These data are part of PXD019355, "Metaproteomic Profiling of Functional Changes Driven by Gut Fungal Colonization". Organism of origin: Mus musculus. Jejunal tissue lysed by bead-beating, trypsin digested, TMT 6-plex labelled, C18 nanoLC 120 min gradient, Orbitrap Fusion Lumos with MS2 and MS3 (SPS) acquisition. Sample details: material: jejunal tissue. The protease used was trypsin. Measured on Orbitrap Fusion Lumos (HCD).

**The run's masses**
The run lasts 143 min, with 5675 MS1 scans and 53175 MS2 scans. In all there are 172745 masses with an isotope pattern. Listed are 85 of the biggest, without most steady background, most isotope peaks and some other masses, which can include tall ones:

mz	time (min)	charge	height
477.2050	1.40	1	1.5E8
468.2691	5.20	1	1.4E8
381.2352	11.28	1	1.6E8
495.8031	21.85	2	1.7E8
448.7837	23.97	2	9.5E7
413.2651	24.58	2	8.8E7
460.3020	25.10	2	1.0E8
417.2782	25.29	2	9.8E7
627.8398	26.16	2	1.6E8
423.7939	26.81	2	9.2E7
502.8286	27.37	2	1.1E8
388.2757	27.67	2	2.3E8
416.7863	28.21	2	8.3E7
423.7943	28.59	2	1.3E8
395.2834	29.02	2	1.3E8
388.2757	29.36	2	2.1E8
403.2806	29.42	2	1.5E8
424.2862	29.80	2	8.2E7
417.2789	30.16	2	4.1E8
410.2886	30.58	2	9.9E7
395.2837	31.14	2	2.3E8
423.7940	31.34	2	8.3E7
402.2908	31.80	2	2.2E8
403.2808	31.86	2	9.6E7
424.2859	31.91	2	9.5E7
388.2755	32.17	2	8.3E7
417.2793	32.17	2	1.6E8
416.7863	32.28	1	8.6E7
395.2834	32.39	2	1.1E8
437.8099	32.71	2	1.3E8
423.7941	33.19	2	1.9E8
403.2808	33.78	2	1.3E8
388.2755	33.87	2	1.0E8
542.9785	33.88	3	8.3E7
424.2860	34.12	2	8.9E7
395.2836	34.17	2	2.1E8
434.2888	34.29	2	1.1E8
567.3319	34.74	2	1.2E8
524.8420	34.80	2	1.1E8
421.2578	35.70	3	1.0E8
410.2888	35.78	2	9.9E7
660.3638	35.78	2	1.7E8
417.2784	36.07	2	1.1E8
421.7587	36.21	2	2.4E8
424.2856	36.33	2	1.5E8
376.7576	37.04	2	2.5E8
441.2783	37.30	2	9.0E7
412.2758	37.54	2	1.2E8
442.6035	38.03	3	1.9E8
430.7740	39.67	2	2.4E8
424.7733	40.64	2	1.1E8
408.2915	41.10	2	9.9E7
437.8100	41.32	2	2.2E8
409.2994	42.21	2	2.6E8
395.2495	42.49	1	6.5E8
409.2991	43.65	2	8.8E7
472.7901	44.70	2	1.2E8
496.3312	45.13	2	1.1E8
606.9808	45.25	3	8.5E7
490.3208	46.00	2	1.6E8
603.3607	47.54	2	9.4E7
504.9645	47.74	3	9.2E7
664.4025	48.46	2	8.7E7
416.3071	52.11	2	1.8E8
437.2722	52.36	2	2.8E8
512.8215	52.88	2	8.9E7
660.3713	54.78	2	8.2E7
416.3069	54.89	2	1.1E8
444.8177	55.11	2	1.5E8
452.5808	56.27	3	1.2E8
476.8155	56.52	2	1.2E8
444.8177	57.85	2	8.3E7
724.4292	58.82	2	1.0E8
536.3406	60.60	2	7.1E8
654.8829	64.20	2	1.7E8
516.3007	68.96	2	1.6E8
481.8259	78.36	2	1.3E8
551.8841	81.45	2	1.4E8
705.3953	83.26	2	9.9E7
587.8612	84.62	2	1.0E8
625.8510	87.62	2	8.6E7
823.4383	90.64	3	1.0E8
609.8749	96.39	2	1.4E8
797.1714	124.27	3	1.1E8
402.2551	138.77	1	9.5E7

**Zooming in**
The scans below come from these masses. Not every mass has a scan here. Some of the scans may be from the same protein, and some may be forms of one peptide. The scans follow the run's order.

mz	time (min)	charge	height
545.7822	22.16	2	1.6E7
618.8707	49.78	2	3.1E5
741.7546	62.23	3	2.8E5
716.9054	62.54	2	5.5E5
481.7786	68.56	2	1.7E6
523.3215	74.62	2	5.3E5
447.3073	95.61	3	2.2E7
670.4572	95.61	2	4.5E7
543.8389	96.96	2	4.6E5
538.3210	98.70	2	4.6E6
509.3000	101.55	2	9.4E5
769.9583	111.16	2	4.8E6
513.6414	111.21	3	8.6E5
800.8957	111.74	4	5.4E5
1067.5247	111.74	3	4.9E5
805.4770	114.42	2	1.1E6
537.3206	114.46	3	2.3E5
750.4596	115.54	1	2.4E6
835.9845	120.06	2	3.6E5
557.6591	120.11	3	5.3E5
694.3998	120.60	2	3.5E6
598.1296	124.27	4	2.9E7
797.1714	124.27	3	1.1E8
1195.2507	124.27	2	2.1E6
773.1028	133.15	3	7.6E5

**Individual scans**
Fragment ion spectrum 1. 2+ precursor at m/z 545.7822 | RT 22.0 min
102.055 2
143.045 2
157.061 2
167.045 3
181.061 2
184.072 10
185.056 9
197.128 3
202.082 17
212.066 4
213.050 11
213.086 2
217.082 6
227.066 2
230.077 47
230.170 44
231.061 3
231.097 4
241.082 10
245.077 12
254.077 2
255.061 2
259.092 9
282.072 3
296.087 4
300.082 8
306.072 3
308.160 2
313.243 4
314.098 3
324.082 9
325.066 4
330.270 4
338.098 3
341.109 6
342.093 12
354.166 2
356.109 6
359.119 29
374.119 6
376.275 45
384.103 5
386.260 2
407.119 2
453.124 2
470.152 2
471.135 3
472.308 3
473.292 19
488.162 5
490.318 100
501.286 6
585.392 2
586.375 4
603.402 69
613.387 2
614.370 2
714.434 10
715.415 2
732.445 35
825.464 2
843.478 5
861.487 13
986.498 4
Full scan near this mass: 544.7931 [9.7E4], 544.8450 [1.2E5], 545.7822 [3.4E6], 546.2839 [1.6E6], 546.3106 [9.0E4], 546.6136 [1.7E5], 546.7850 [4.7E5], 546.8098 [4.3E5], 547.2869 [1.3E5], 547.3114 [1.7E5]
Fragment annotation:
y(2)	490.318
y(3)	603.402
b(2)	230.077
y(1)	376.275
tag ion	230.170
y(4)	732.445
b(3)	359.119
y(2)-NH3	473.292
a(2)	202.082
y(5)	861.487
b(3)-NH3	342.093
int(DE)	245.077
b(2)-NH3	213.050
int(EE-H2O)	241.082
y(4)-H2O	714.434
int(EE)	259.092
int(DE-CO)	217.082
int(DEE-H2O)	356.109
int(DEE)	374.119
b(3)-H2O	341.109
b(4)	488.162
y(5)-H2O	843.478
y(3)-NH3	586.375
b(2)-H2O	212.066
int(EE-CO)	231.097
b(4)-NH3	471.135
y(2)-H2O	472.308
y(4)-NH3	715.415
b(4)-H2O	470.152
imm. E	102.055
y(3)-H2O	585.392
int(DE-H2O)	227.066
Candidate: NDEELNK[+229.1629] (almost certain)
Protein: Histone H2AX (H2ax, P27661) (or a close relative)

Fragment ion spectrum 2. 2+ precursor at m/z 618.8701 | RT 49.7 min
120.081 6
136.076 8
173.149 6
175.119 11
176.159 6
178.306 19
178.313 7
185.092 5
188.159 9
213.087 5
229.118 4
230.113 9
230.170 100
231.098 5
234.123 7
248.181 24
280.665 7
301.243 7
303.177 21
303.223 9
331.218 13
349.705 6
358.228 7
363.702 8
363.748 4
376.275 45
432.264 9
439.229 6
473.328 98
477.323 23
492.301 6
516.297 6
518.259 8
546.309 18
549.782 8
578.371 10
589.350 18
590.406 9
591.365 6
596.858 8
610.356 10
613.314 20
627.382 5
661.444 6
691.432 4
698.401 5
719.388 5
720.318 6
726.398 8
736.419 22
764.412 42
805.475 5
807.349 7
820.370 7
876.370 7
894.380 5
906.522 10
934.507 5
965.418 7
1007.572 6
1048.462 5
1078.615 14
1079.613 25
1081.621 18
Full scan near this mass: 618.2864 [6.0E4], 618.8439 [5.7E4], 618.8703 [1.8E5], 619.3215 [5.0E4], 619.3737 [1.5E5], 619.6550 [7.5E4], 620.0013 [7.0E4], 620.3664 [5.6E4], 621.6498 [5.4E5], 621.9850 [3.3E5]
Fragment annotation:
tag ion	230.170
y(2)	473.328
y(1)	376.275
b(5)	764.412
a(5)	736.419
b(3)	546.309
b(1)	331.218
p-NH3(2+)	610.356
y(6)	906.522
a(1)	303.223
b(2)	432.264
imm. F	120.081
y(5)	805.475
y(4)	691.432
Candidate: [+229.1629]-TTNAFPK[+229.1629] (highly likely)
Protein: Rho-related GTP-binding protein RhoG (Rhog, P84096)

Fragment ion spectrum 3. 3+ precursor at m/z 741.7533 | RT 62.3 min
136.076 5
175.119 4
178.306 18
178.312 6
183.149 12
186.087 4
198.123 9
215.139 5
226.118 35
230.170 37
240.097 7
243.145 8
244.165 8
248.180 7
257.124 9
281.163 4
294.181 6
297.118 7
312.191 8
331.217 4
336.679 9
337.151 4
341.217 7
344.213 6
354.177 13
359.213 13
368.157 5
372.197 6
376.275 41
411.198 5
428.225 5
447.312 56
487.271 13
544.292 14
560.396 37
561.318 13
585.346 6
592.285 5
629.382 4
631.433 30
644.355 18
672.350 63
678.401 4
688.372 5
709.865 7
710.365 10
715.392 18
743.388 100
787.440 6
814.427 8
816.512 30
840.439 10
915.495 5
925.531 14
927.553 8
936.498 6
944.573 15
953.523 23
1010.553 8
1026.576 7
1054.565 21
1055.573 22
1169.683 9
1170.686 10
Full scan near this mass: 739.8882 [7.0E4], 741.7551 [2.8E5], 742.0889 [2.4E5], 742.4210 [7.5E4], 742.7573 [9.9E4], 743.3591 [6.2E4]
Fragment annotation:
b(5)	743.388
b(4)	672.350
y(2)	447.312
y(1)	376.275
y(3)	560.396
tag ion	230.170
int(PQ)	226.118
y(6)	816.512
y(4)	631.433
b(7)	953.523
b(8) iso1	1055.573
b(8)	1054.565
a(4)	644.355
a(5)	715.392
y(7)	944.573
b(3)	544.292
a(7)	925.531
int(PQQ)	354.177
b(2)	487.271
b(1)	359.213
y(9) iso1	1170.686
b(6)	840.439
int(PQ-CO)	198.123
int(QQ)	257.124
y(9)	1169.683
int(PIT)	312.191
y(7)-NH3	927.553
a(8)	1026.576
y(9)(2+)	585.346
b(7)-NH3	936.498
int(PIT-H2O)	294.181
int(IT)	215.139
int(PQQG)	411.198
a(1)	331.217
int(QG)	186.087
Candidate: [+229.1629]-EQGQAPITPQQGQALAK[+229.1629] (almost certain)
Protein: Rho-related GTP-binding protein RhoG (Rhog, P84096)

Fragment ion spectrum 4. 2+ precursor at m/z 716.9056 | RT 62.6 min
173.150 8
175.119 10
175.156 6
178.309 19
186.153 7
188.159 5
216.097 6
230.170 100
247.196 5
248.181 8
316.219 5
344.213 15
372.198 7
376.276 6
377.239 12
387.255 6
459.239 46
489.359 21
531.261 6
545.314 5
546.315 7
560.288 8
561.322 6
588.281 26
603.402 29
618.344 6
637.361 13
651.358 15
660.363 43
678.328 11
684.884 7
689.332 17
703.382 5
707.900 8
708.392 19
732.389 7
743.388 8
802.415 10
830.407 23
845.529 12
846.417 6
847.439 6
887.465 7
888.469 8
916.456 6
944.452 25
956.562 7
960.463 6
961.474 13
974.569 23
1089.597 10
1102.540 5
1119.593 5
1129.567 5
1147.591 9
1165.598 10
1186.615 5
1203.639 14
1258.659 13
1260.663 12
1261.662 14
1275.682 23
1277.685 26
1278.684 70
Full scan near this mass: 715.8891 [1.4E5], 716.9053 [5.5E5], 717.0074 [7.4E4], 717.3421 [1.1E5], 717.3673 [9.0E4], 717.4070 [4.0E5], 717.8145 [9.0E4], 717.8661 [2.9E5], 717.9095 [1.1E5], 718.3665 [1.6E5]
Fragment annotation:
tag ion	230.170
b(2)	459.239
y(3)	603.402
b(3)	588.281
b(6)	944.452
y(6)	974.569
b(5)	830.407
y(2)	489.359
p-NH3(2+)	708.392
b(7)(2+)	651.358
b(1)	344.213
y(5)	845.529
y(7)	1089.597
a(5)	802.415
p-H2O(2+)	707.900
a(3)	560.288
y(6)-H2O	956.562
a(6)	916.456
a(1)	316.219
Candidate: [+229.1629]-NDEELNK[+229.1629]L (almost certain)
Protein: Histone H2AX (H2ax, P27661) (or a close relative)

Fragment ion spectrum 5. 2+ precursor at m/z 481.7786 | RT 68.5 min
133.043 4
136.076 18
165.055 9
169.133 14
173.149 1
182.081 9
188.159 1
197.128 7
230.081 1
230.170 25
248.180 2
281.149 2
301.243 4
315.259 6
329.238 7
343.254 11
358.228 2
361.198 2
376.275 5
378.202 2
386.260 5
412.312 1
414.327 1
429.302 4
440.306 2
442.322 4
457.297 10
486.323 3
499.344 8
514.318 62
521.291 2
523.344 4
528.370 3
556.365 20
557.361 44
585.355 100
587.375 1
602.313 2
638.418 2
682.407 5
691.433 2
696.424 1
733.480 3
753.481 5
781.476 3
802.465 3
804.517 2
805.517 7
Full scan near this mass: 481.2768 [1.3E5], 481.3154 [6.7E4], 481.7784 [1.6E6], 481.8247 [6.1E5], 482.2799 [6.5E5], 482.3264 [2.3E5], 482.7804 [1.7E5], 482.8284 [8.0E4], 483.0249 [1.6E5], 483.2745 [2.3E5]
Fragment annotation:
b(5)	585.355
b(4)	514.318
a(5)	557.361
tag ion	230.170
imm. Y	136.076
int(PV-CO)	169.133
b(3)	457.297
y(1)	182.081
b(1)	329.238
int(PV)	197.128
a(7)	753.481
b(2)	386.260
b(6)	682.407
a(1)	301.243
a(3)	429.302
b(7)	781.476
a(4)	486.323
y(3)	378.202
y(2)	281.149
Candidate: [+229.1629]-VGAGAPVY (almost certain)
Protein: Histone H2AX (H2ax, P27661) (or a close relative)

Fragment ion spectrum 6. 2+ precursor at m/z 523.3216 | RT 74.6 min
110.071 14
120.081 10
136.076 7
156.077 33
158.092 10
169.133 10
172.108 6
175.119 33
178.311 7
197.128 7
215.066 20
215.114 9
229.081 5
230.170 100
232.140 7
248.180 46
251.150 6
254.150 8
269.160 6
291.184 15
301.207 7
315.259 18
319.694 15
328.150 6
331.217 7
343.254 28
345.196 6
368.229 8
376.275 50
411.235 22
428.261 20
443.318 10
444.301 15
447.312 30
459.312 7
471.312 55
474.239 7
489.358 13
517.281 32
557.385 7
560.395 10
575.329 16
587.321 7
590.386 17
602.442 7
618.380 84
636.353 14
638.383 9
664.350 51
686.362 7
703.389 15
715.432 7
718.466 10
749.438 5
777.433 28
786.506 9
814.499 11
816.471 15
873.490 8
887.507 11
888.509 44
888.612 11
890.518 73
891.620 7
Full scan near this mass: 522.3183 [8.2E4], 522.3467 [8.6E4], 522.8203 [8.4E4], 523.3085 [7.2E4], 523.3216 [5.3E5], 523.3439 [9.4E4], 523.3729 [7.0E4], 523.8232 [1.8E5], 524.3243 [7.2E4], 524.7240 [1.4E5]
Fragment annotation:
tag ion	230.170
b(3)	618.380
b(2)	471.312
y(1)	175.119
b(1)	343.254
y(4)-NH3	411.235
y(4)	428.261
a(1)	315.259
a(3)	590.386
y(5)	575.329
y(6)	703.389
b(5)	814.499
imm. F	120.081
a(2)	443.318
y(1)-NH3	158.092
a(5)	786.506
y(2)-NH3	215.114
int(PVG)	254.150
y(6)-NH3	686.362
y(2)	232.140
b(4)	715.432
Candidate: [+229.1629]-LQFPVGR (almost certain)
Protein: Histone H2AX (H2ax, P27661) (or a close relative)

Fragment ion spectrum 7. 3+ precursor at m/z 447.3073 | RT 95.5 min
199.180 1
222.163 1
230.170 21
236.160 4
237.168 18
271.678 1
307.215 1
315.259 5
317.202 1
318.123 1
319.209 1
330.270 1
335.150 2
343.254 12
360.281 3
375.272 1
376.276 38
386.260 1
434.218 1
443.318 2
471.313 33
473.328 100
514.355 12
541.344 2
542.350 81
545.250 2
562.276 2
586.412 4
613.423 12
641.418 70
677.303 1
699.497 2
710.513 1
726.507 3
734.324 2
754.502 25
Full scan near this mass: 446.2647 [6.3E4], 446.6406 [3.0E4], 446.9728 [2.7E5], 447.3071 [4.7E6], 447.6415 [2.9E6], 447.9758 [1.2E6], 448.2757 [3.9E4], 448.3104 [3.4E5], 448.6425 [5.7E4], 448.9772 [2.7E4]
Fragment annotation:
y(2)	473.328
b(3)	542.350
b(4)	641.418
y(1)	376.276
b(2)	471.313
b(5)	754.502
tag ion	230.170
y(2)(2+)	237.168
a(3)	514.355
b(1)	343.254
a(4)	613.423
a(1)	315.259
y(3)	586.412
a(5)	726.507
y(4)	699.497
a(2)	443.318
Candidate: [+229.1629]-IQAVLLPK[+229.1629] (almost certain)
Protein: Histone H2AX (H2ax, P27661) (or a close relative)

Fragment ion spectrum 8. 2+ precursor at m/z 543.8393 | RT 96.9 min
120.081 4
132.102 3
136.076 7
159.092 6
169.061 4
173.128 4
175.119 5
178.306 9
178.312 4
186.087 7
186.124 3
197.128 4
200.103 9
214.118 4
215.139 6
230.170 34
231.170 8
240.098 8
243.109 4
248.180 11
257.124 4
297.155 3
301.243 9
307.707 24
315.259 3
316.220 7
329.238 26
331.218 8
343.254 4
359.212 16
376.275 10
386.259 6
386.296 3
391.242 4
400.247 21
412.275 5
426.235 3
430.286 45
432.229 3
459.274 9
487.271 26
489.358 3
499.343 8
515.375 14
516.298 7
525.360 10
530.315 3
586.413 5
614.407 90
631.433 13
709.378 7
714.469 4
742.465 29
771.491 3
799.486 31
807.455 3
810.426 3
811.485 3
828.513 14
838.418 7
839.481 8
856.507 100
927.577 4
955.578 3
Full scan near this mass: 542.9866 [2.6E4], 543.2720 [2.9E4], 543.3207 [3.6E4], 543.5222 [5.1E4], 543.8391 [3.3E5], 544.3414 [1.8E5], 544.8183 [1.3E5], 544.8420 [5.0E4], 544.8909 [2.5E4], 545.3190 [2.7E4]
Fragment annotation:
b(7)	856.507
b(4)	614.407
b(2)	430.286
tag ion	230.170
b(6)	799.486
b(5)	742.465
b(1)	329.238
a(3)	515.375
a(7)	828.513
b(3)-H2O	525.360
int(AQ)	200.103
a(1)	301.243
b(7)-NH3	839.481
y(2)	231.170
int(QG)	186.087
int(TI)	215.139
a(4)	586.413
b(2)-H2O	412.275
int(QGG)	243.109
a(8)	927.577
a(5)	714.469
int(TI-H2O)	197.128
int(GGV)	214.118
int(AQG)	257.124
y(1)	132.102
b(8)	955.578
a(6)	771.491
Candidate: [+229.1629]-VTIAQGGVL (almost certain)
Protein: Histone H2AX (H2ax, P27661) (or a close relative)

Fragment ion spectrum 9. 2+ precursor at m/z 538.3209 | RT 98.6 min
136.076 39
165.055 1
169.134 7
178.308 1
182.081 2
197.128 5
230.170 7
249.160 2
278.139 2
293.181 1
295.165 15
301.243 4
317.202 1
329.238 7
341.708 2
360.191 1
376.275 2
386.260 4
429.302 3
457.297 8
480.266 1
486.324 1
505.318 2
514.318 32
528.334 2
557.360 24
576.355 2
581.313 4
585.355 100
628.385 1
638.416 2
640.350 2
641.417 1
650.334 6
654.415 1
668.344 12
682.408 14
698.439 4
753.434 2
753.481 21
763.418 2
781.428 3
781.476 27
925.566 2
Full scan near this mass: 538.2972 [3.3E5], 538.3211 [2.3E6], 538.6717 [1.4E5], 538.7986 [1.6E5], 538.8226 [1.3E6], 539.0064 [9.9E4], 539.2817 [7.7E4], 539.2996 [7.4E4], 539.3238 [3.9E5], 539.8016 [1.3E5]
Against scan 5, this peptide measures about 113.08 Da heavier. Recurring here: scan 5's b(1), b(2), b(3), b(4), b(5), b(6) and b(7). Moved by the same mass: scan 5's y(1) to 295.165 (y(2) here).
Fragment annotation:
b(5)	585.355
imm. Y	136.076
b(4)	514.318
b(7)	781.476
a(5)	557.360
a(7)	753.481
y(2)	295.165
b(6)	682.408
b(3)	457.297
tag ion	230.170
int(PV-CO)	169.134
b(1)	329.238
int(PV)	197.128
b(2)	386.260
a(1)	301.243
a(3)	429.302
a(4)	486.324
int(PVY)	360.191
a(6)	654.415
Candidate: [+229.1629]-VGAGAPVYL (almost certain)
Protein: Histone H2AX (H2ax, P27661) (or a close relative)

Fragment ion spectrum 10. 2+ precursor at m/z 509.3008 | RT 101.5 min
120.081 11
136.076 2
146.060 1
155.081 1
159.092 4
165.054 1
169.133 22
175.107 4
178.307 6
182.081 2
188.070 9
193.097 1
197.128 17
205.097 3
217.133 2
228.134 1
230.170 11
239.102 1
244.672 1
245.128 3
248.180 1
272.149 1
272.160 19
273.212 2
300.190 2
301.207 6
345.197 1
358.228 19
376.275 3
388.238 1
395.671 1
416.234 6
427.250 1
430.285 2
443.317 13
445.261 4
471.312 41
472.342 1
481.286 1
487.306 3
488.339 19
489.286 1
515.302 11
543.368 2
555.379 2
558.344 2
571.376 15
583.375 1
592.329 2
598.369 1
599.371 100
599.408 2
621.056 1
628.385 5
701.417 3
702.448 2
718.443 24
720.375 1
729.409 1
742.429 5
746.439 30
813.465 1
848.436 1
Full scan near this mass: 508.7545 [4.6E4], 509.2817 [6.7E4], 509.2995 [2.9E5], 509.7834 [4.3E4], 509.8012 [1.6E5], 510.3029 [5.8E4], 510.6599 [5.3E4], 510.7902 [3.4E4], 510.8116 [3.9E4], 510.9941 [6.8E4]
Fragment annotation:
b(4)	599.371
b(3)	471.312
b(5)	746.439
a(5)	718.443
int(PV-CO)	169.133
y(3)	272.160
b(2)	358.228
int(PV)	197.128
a(4)	571.376
a(3)	443.317
tag ion	230.170
imm. F	120.081
b(1)	301.207
y(2)	175.107
int(FP)	245.128
a(1)	273.212
int(FP-CO)	217.133
b(5)-NH3	729.409
Candidate: [+229.1629]-AGLQFPVG (almost certain)
Protein: Histone H2AX (H2ax, P27661) (or a close relative)

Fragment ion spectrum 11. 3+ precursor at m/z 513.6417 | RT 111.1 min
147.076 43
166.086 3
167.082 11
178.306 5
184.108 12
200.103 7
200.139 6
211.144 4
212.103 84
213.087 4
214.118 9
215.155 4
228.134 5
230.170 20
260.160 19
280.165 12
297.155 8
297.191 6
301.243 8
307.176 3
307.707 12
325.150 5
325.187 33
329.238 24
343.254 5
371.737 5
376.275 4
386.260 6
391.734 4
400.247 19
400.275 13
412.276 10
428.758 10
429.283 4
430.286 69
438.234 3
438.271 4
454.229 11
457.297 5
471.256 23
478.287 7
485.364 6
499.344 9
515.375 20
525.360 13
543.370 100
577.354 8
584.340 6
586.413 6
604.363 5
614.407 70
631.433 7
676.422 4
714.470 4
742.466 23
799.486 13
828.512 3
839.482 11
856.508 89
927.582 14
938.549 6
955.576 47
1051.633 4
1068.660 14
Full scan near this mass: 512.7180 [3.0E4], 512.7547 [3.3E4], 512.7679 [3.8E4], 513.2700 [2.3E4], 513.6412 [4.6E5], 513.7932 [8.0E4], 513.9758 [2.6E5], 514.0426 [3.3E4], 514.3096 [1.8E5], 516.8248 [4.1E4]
Against scan 8, this peptide measures about 452.24 Da heavier. Recurring here: that scan's b(1), b(2), b(4), b(5), b(6), b(7) and b(8). Shifted by that mass: that scan's y(1) to 584.340 (y(5) here).
Fragment annotation:
b(3)	543.370
b(7)	856.508
int(PN)	212.103
b(4)	614.407
b(2)	430.286
b(8)	955.576
y(1)	147.076
int(LPN)	325.187
b(1)	329.238
b(5)	742.466
y(4)	471.256
tag ion	230.170
a(3)	515.375
y(2)	260.160
a(8)	927.582
b(9)	1068.660
b(6)	799.486
b(3)-H2O	525.360
int(PN-CO)	184.108
b(7)-NH3	839.482
y(4)-NH3	454.229
b(2)-H2O	412.276
int(GGV)	214.118
a(1)	301.243
int(AQ)	200.103
int(NI-CO)	200.139
a(4)	586.413
b(8)-NH3	938.549
y(5)	584.340
int(NI)	228.134
int(LPNI)	438.271
a(5)	714.470
b(9)-NH3	1051.633
int(LP)	211.144
a(7)	828.512
Candidate: [+229.1629]-VTIAQGGVLPNIQ (almost certain)
Protein: Histone H2AX (H2ax, P27661) (or a close relative)

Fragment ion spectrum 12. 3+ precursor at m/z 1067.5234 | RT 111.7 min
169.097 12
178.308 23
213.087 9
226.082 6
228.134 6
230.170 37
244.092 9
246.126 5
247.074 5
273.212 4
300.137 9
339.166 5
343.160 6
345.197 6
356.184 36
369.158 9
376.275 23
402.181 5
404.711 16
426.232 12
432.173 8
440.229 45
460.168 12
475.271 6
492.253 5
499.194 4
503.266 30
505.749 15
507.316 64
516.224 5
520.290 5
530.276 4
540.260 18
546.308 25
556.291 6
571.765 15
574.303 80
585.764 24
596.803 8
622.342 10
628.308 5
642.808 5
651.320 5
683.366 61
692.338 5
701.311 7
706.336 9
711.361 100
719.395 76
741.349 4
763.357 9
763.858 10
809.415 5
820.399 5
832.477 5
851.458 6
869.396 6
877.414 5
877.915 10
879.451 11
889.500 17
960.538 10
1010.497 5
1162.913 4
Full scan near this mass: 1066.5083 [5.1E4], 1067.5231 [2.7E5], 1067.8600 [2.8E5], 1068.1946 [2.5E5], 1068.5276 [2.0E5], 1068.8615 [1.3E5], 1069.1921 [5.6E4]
Fragment annotation:
b(5)	711.361
b(4)	574.303
y(4)	719.395
y(2)	507.316
a(5)	683.366
b(7)(2+)	440.229
tag ion	230.170
b(5)(2+)	356.184
b(3)	503.266
a(4)	546.308
b(9)(2+)	585.764
y(1)	376.275
y(6)	889.500
b(6)(2+)	404.711
b(8)(2+)	505.749
int(PA)	169.097
int(PAMC[+57.0215])	460.168
b(7)	879.451
b(12)(2+) iso1	763.858
y(7)	960.538
b(14)(2+) iso1	877.915
y(3)	622.342
int(PD)	213.087
int(PAM)	300.137
b(12)(2+)	763.357
b(11)(2+)	706.336
int(NE)	244.092
int(PAMC[+57.0215]LQ)	701.311
b(1)	345.197
a(7)	851.458
a(3)	475.271
b(4)-H2O	556.291
int(NL)	228.134
int(NLD)	343.160
int(NE-H2O)	226.082
int(C[+57.0215]LQ)	402.181
b(8)	1010.497
int(DM)	247.074
b(14)(2+)	877.414
int(C[+57.0215]LQN)	516.224
y(5)	832.477
Candidate: [+229.1629]-DGTAHPAMC[+57.0215]LQNLDMLNEAGLPDMK[+229.1629] (almost certain)
Protein: Acylcarnitine hydrolase (Ces2c, Q91WG0)

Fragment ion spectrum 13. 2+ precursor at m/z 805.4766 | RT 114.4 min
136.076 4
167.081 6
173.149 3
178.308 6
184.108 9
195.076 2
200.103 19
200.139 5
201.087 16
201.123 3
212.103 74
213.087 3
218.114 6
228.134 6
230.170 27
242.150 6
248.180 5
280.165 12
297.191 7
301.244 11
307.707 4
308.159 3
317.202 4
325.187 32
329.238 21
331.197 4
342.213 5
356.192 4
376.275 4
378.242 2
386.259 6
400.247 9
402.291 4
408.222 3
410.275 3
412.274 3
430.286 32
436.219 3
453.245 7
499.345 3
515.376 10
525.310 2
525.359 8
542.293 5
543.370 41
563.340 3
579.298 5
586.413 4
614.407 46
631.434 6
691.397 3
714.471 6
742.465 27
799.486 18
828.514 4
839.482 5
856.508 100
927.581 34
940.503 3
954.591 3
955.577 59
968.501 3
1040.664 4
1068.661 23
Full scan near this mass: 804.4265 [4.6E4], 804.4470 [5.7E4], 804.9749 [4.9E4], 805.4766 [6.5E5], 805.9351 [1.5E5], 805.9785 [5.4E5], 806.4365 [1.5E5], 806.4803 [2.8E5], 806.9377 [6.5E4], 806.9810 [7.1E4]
Relative to scan 11, this peptide measures about 71.04 Da heavier. Recurring here: that scan's b(2), b(3), b(4), b(5), b(6), b(7), b(8) and b(9). Shifted by that mass: that scan's y(1) to 218.114 (y(2) here), y(2) to 331.197 (y(3) here), y(4) to 542.293 (y(5) here).
Fragment annotation:
b(7)	856.508
int(PN)	212.103
b(8)	955.577
b(4)	614.407
b(3)	543.370
a(8)	927.581
b(2)	430.286
int(LPN)	325.187
tag ion	230.170
b(5)	742.465
b(9)	1068.661
b(1)	329.238
y(2)-H2O	200.103
b(6)	799.486
y(2)-NH3	201.087
a(1)	301.244
a(3)	515.376
int(PN-CO)	184.108
b(3)-H2O	525.359
int(PNIQ)	453.245
int(NI)	228.134
a(5)	714.471
y(2)	218.114
int(IQ)	242.150
y(5)	542.293
int(NI-CO)	200.139
b(7)-NH3	839.482
a(7)	828.514
a(9)	1040.664
a(4)	586.413
y(3)	331.197
a(2)	402.291
int(NIQ)	356.192
b(2)-H2O	412.274
Candidate: [+229.1629]-VTIAQGGVLPNIQA (almost certain)
Protein: Histone H2AX (H2ax, P27661) (or a close relative)

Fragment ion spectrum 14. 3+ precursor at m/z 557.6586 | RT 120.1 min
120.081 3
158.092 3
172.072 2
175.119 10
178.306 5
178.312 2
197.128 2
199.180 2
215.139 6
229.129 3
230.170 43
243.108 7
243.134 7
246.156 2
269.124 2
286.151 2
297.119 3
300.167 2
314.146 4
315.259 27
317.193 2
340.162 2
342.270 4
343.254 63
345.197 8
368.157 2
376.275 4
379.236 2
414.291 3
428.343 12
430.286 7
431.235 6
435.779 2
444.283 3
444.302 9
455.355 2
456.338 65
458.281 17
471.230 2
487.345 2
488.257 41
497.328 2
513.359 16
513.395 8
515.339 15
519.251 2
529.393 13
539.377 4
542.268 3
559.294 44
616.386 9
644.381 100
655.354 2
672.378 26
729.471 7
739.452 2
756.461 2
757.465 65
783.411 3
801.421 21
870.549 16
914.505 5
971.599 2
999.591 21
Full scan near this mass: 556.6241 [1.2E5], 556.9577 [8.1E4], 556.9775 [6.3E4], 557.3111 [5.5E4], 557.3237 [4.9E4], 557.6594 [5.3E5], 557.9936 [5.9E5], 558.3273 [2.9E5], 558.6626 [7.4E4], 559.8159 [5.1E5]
Fragment annotation:
b(4)	644.381
b(5)	757.465
b(1)	343.254
y(6)	559.294
tag ion	230.170
y(5)	488.257
a(1)	315.259
y(7)	672.378
b(7)	999.591
y(8)	801.421
b(6)	870.549
b(3)	515.339
y(1)	175.119
b(2)	444.302
a(4)	616.386
int(EI)	243.134
int(AGN)	243.108
a(5)	729.471
int(EI-CO)	215.139
y(4)	431.235
y(9)	914.505
int(AGNA)	314.146
y(2)-NH3	229.129
y(8)-H2O	783.411
y(6)-NH3	542.268
y(1)-NH3	158.092
y(3)	317.193
y(3)-NH3	300.167
a(3)	487.345
y(2)	246.156
b(3)-H2O	497.328
int(GN)	172.072
a(7)	971.599
b(5)-H2O	739.452
y(7)-NH3	655.354
y(5)-NH3	471.230
Candidate: [+229.1629]-LTAEILELAGNAAR (almost certain)
Protein: Histone H2AX (H2ax, P27661) (or a close relative)

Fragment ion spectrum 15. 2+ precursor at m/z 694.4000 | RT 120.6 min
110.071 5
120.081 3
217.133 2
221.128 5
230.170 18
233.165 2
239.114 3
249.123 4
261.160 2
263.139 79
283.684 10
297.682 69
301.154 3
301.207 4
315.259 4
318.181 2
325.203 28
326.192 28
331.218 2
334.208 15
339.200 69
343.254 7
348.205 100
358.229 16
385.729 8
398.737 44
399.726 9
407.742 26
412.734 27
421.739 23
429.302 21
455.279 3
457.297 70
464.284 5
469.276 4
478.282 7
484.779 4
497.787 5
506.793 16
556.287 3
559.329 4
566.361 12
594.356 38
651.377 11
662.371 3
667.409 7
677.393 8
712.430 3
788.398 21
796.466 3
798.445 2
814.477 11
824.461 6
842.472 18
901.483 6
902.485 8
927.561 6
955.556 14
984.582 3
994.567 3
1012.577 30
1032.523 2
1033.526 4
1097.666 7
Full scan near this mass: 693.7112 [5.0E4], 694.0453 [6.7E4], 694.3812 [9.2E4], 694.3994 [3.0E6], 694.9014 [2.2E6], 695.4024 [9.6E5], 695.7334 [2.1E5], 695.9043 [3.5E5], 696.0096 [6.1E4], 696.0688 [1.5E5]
Fragment annotation:
b(5)(2+)	348.205
y(2)	263.139
b(3)	457.297
b(5)-H2O(2+)	339.200
b(4)	594.356
b(8)	1012.577
b(6)-H2O(2+)	412.734
b(6)(2+)	421.739
a(3)	429.302
b(6)	842.472
tag ion	230.170
b(8)(2+)	506.793
b(2)	358.229
b(7)	955.556
a(4)	566.361
a(6)	814.477
b(5)-H2O	677.393
b(7)(2+)	478.282
a(7)	927.561
b(6)-H2O	824.461
imm. H	110.071
b(8)-H2O(2+)	497.787
int(TF-CO)	221.128
b(7)-H2O(2+)	469.276
int(TF)	249.123
b(1)	301.207
int(HT)	239.114
imm. F	120.081
a(8)	984.582
b(8)-H2O	994.567
int(FL-CO)	233.165
int(FLG)	318.181
int(FL)	261.160
Candidate: [+229.1629]-AGVHTFLGIPF (almost certain)
Protein: Acylcarnitine hydrolase (Ces2c, Q91WG0)

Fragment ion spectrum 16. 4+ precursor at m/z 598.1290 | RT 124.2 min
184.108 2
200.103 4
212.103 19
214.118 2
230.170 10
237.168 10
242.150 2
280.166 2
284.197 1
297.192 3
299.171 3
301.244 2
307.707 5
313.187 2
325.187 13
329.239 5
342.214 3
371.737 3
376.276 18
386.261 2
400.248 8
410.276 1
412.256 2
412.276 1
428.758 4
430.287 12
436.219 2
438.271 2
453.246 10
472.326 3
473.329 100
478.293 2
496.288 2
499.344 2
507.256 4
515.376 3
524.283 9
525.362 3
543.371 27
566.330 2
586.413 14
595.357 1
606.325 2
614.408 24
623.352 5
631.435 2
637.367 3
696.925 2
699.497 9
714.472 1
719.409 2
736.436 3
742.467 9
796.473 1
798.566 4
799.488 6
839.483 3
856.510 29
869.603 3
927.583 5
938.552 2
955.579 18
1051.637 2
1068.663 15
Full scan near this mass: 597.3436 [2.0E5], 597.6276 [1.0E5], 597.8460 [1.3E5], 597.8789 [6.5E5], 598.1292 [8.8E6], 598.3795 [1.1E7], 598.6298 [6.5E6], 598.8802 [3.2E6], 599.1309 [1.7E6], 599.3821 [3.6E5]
Relative to scan 13, this peptide measures about 779.55 Da heavier. The peaks in common include that scan's b(2), b(3), b(4), b(5), b(6), b(7), b(8) and b(9).
Fragment annotation:
y(2)	473.329
b(7)	856.510
b(3)	543.371
b(4)	614.408
int(PN)	212.103
b(8)	955.579
y(1)	376.276
b(9)	1068.663
y(3)	586.413
int(LPN)	325.187
b(2)	430.287
y(2)(2+)	237.168
int(PNIQ)	453.246
tag ion	230.170
y(4)	699.497
b(5)	742.467
int(PNIQA)	524.283
b(6)	799.488
int(PNIQAV)	623.352
b(1)	329.239
a(8)	927.583
int(AQ)	200.103
y(5)	798.566
a(3)	515.376
y(6)	869.603
b(3)-H2O	525.362
b(7)-NH3	839.483
int(QAV)	299.171
b(8)-NH3	938.552
int(IAQ)	313.187
int(PN-CO)	184.108
int(IQAV)	412.256
int(LPNI)	438.271
int(IQ)	242.150
int(GGV)	214.118
b(9)-NH3	1051.637
a(1)	301.244
int(AVL)	284.197
b(2)-H2O	412.276
a(5)	714.472
Candidate: [+229.1629]-VTIAQGGVLPNIQAVLLPK[+229.1629] (almost certain)
Protein: Histone H2AX (H2ax, P27661) (or a close relative)

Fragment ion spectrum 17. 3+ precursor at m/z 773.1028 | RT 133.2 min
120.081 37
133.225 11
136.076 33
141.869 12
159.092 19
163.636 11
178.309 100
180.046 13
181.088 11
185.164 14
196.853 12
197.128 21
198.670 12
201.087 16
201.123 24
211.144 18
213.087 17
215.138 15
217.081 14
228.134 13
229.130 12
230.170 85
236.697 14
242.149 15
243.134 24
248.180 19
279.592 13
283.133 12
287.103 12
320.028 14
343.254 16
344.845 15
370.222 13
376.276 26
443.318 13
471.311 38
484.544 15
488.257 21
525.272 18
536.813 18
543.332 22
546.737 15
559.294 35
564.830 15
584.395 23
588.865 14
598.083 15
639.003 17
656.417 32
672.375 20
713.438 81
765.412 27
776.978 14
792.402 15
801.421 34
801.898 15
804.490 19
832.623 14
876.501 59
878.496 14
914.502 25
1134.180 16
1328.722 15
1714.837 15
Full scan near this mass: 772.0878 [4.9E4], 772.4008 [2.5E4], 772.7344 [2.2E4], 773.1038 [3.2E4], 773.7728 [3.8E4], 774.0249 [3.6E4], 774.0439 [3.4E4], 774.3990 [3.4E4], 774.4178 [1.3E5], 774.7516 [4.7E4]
Compared with scan 14, this peptide measures about 646.33 Da heavier. Recurring here: that scan's y(5), y(6), y(7), y(8) and y(9).
Fragment annotation:
tag ion	230.170
b(5)	713.438
b(6)	876.501
b(3)	471.311
y(6)	559.294
y(8)	801.421
imm. Y	136.076
y(9)	914.502
b(4)	584.395
y(5)	488.257
y(7)	672.375
y(13)	1328.722
int(LAG)	242.149
a(3)	443.318
y(2)-NH3	229.130
Candidate: [+229.1629]-AAVLEYLTAEILELAGNAAR (almost certain)
Protein: Histone H2AX (H2ax, P27661) (or a close relative)

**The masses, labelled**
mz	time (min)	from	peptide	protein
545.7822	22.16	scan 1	NDEELNK[+229.1629]	H2ax (or a close relative)
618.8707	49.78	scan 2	[+229.1629]-TTNAFPK[+229.1629]	Rhog
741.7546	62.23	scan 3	[+229.1629]-EQGQAPITPQQGQALAK[+229.1629]	Rhog
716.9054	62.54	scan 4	[+229.1629]-NDEELNK[+229.1629]L	H2ax (or a close relative)
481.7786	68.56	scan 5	[+229.1629]-VGAGAPVY	H2ax (or a close relative)
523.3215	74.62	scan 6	[+229.1629]-LQFPVGR	H2ax (or a close relative)
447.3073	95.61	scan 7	[+229.1629]-IQAVLLPK[+229.1629]	H2ax (or a close relative)
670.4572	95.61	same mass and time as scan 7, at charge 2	[+229.1629]-IQAVLLPK[+229.1629]	H2ax (or a close relative)
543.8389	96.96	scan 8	[+229.1629]-VTIAQGGVL	H2ax (or a close relative)
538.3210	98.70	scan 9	[+229.1629]-VGAGAPVYL	H2ax (or a close relative)
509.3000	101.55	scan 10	[+229.1629]-AGLQFPVG	H2ax (or a close relative)
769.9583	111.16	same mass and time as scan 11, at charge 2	[+229.1629]-VTIAQGGVLPNIQ	H2ax (or a close relative)
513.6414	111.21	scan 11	[+229.1629]-VTIAQGGVLPNIQ	H2ax (or a close relative)
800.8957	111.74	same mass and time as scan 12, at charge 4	[+229.1629]-DGTAHPAMC[+57.0215]LQNLDMLNEAGLPDMK[+229.1629]	Ces2c
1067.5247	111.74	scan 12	[+229.1629]-DGTAHPAMC[+57.0215]LQNLDMLNEAGLPDMK[+229.1629]	Ces2c
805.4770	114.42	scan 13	[+229.1629]-VTIAQGGVLPNIQA	H2ax (or a close relative)
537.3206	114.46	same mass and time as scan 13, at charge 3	[+229.1629]-VTIAQGGVLPNIQA	H2ax (or a close relative)
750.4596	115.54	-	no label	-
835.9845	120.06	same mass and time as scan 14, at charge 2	[+229.1629]-LTAEILELAGNAAR	H2ax (or a close relative)
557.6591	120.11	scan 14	[+229.1629]-LTAEILELAGNAAR	H2ax (or a close relative)
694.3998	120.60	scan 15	[+229.1629]-AGVHTFLGIPF	Ces2c
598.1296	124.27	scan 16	[+229.1629]-VTIAQGGVLPNIQAVLLPK[+229.1629]	H2ax (or a close relative)
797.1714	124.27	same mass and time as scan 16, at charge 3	[+229.1629]-VTIAQGGVLPNIQAVLLPK[+229.1629]	H2ax (or a close relative)
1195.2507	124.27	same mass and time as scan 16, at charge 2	[+229.1629]-VTIAQGGVLPNIQAVLLPK[+229.1629]	H2ax (or a close relative)
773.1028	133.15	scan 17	[+229.1629]-AAVLEYLTAEILELAGNAAR	H2ax (or a close relative)

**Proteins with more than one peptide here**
- Scans 1, 4, 5, 6, 7, 8, 9, 10, 11, 13, 14, 16 and 17: 13 peptides of Histone H2AX (H2ax, P27661). These scans cover residues 22-30, 44-72, 90-97 and 101-119 of its 143 residues. Each could also come from a close relative.
- Scans 2 and 3: 2 peptides of Rho-related GTP-binding protein RhoG (Rhog, P84096). These scans cover residues 24-30 and 131-147 of its 191 residues.
- Scans 12 and 15: 2 peptides of Acylcarnitine hydrolase (Ces2c, Q91WG0). These scans cover residues 55-65 and 89-113 of its 561 residues.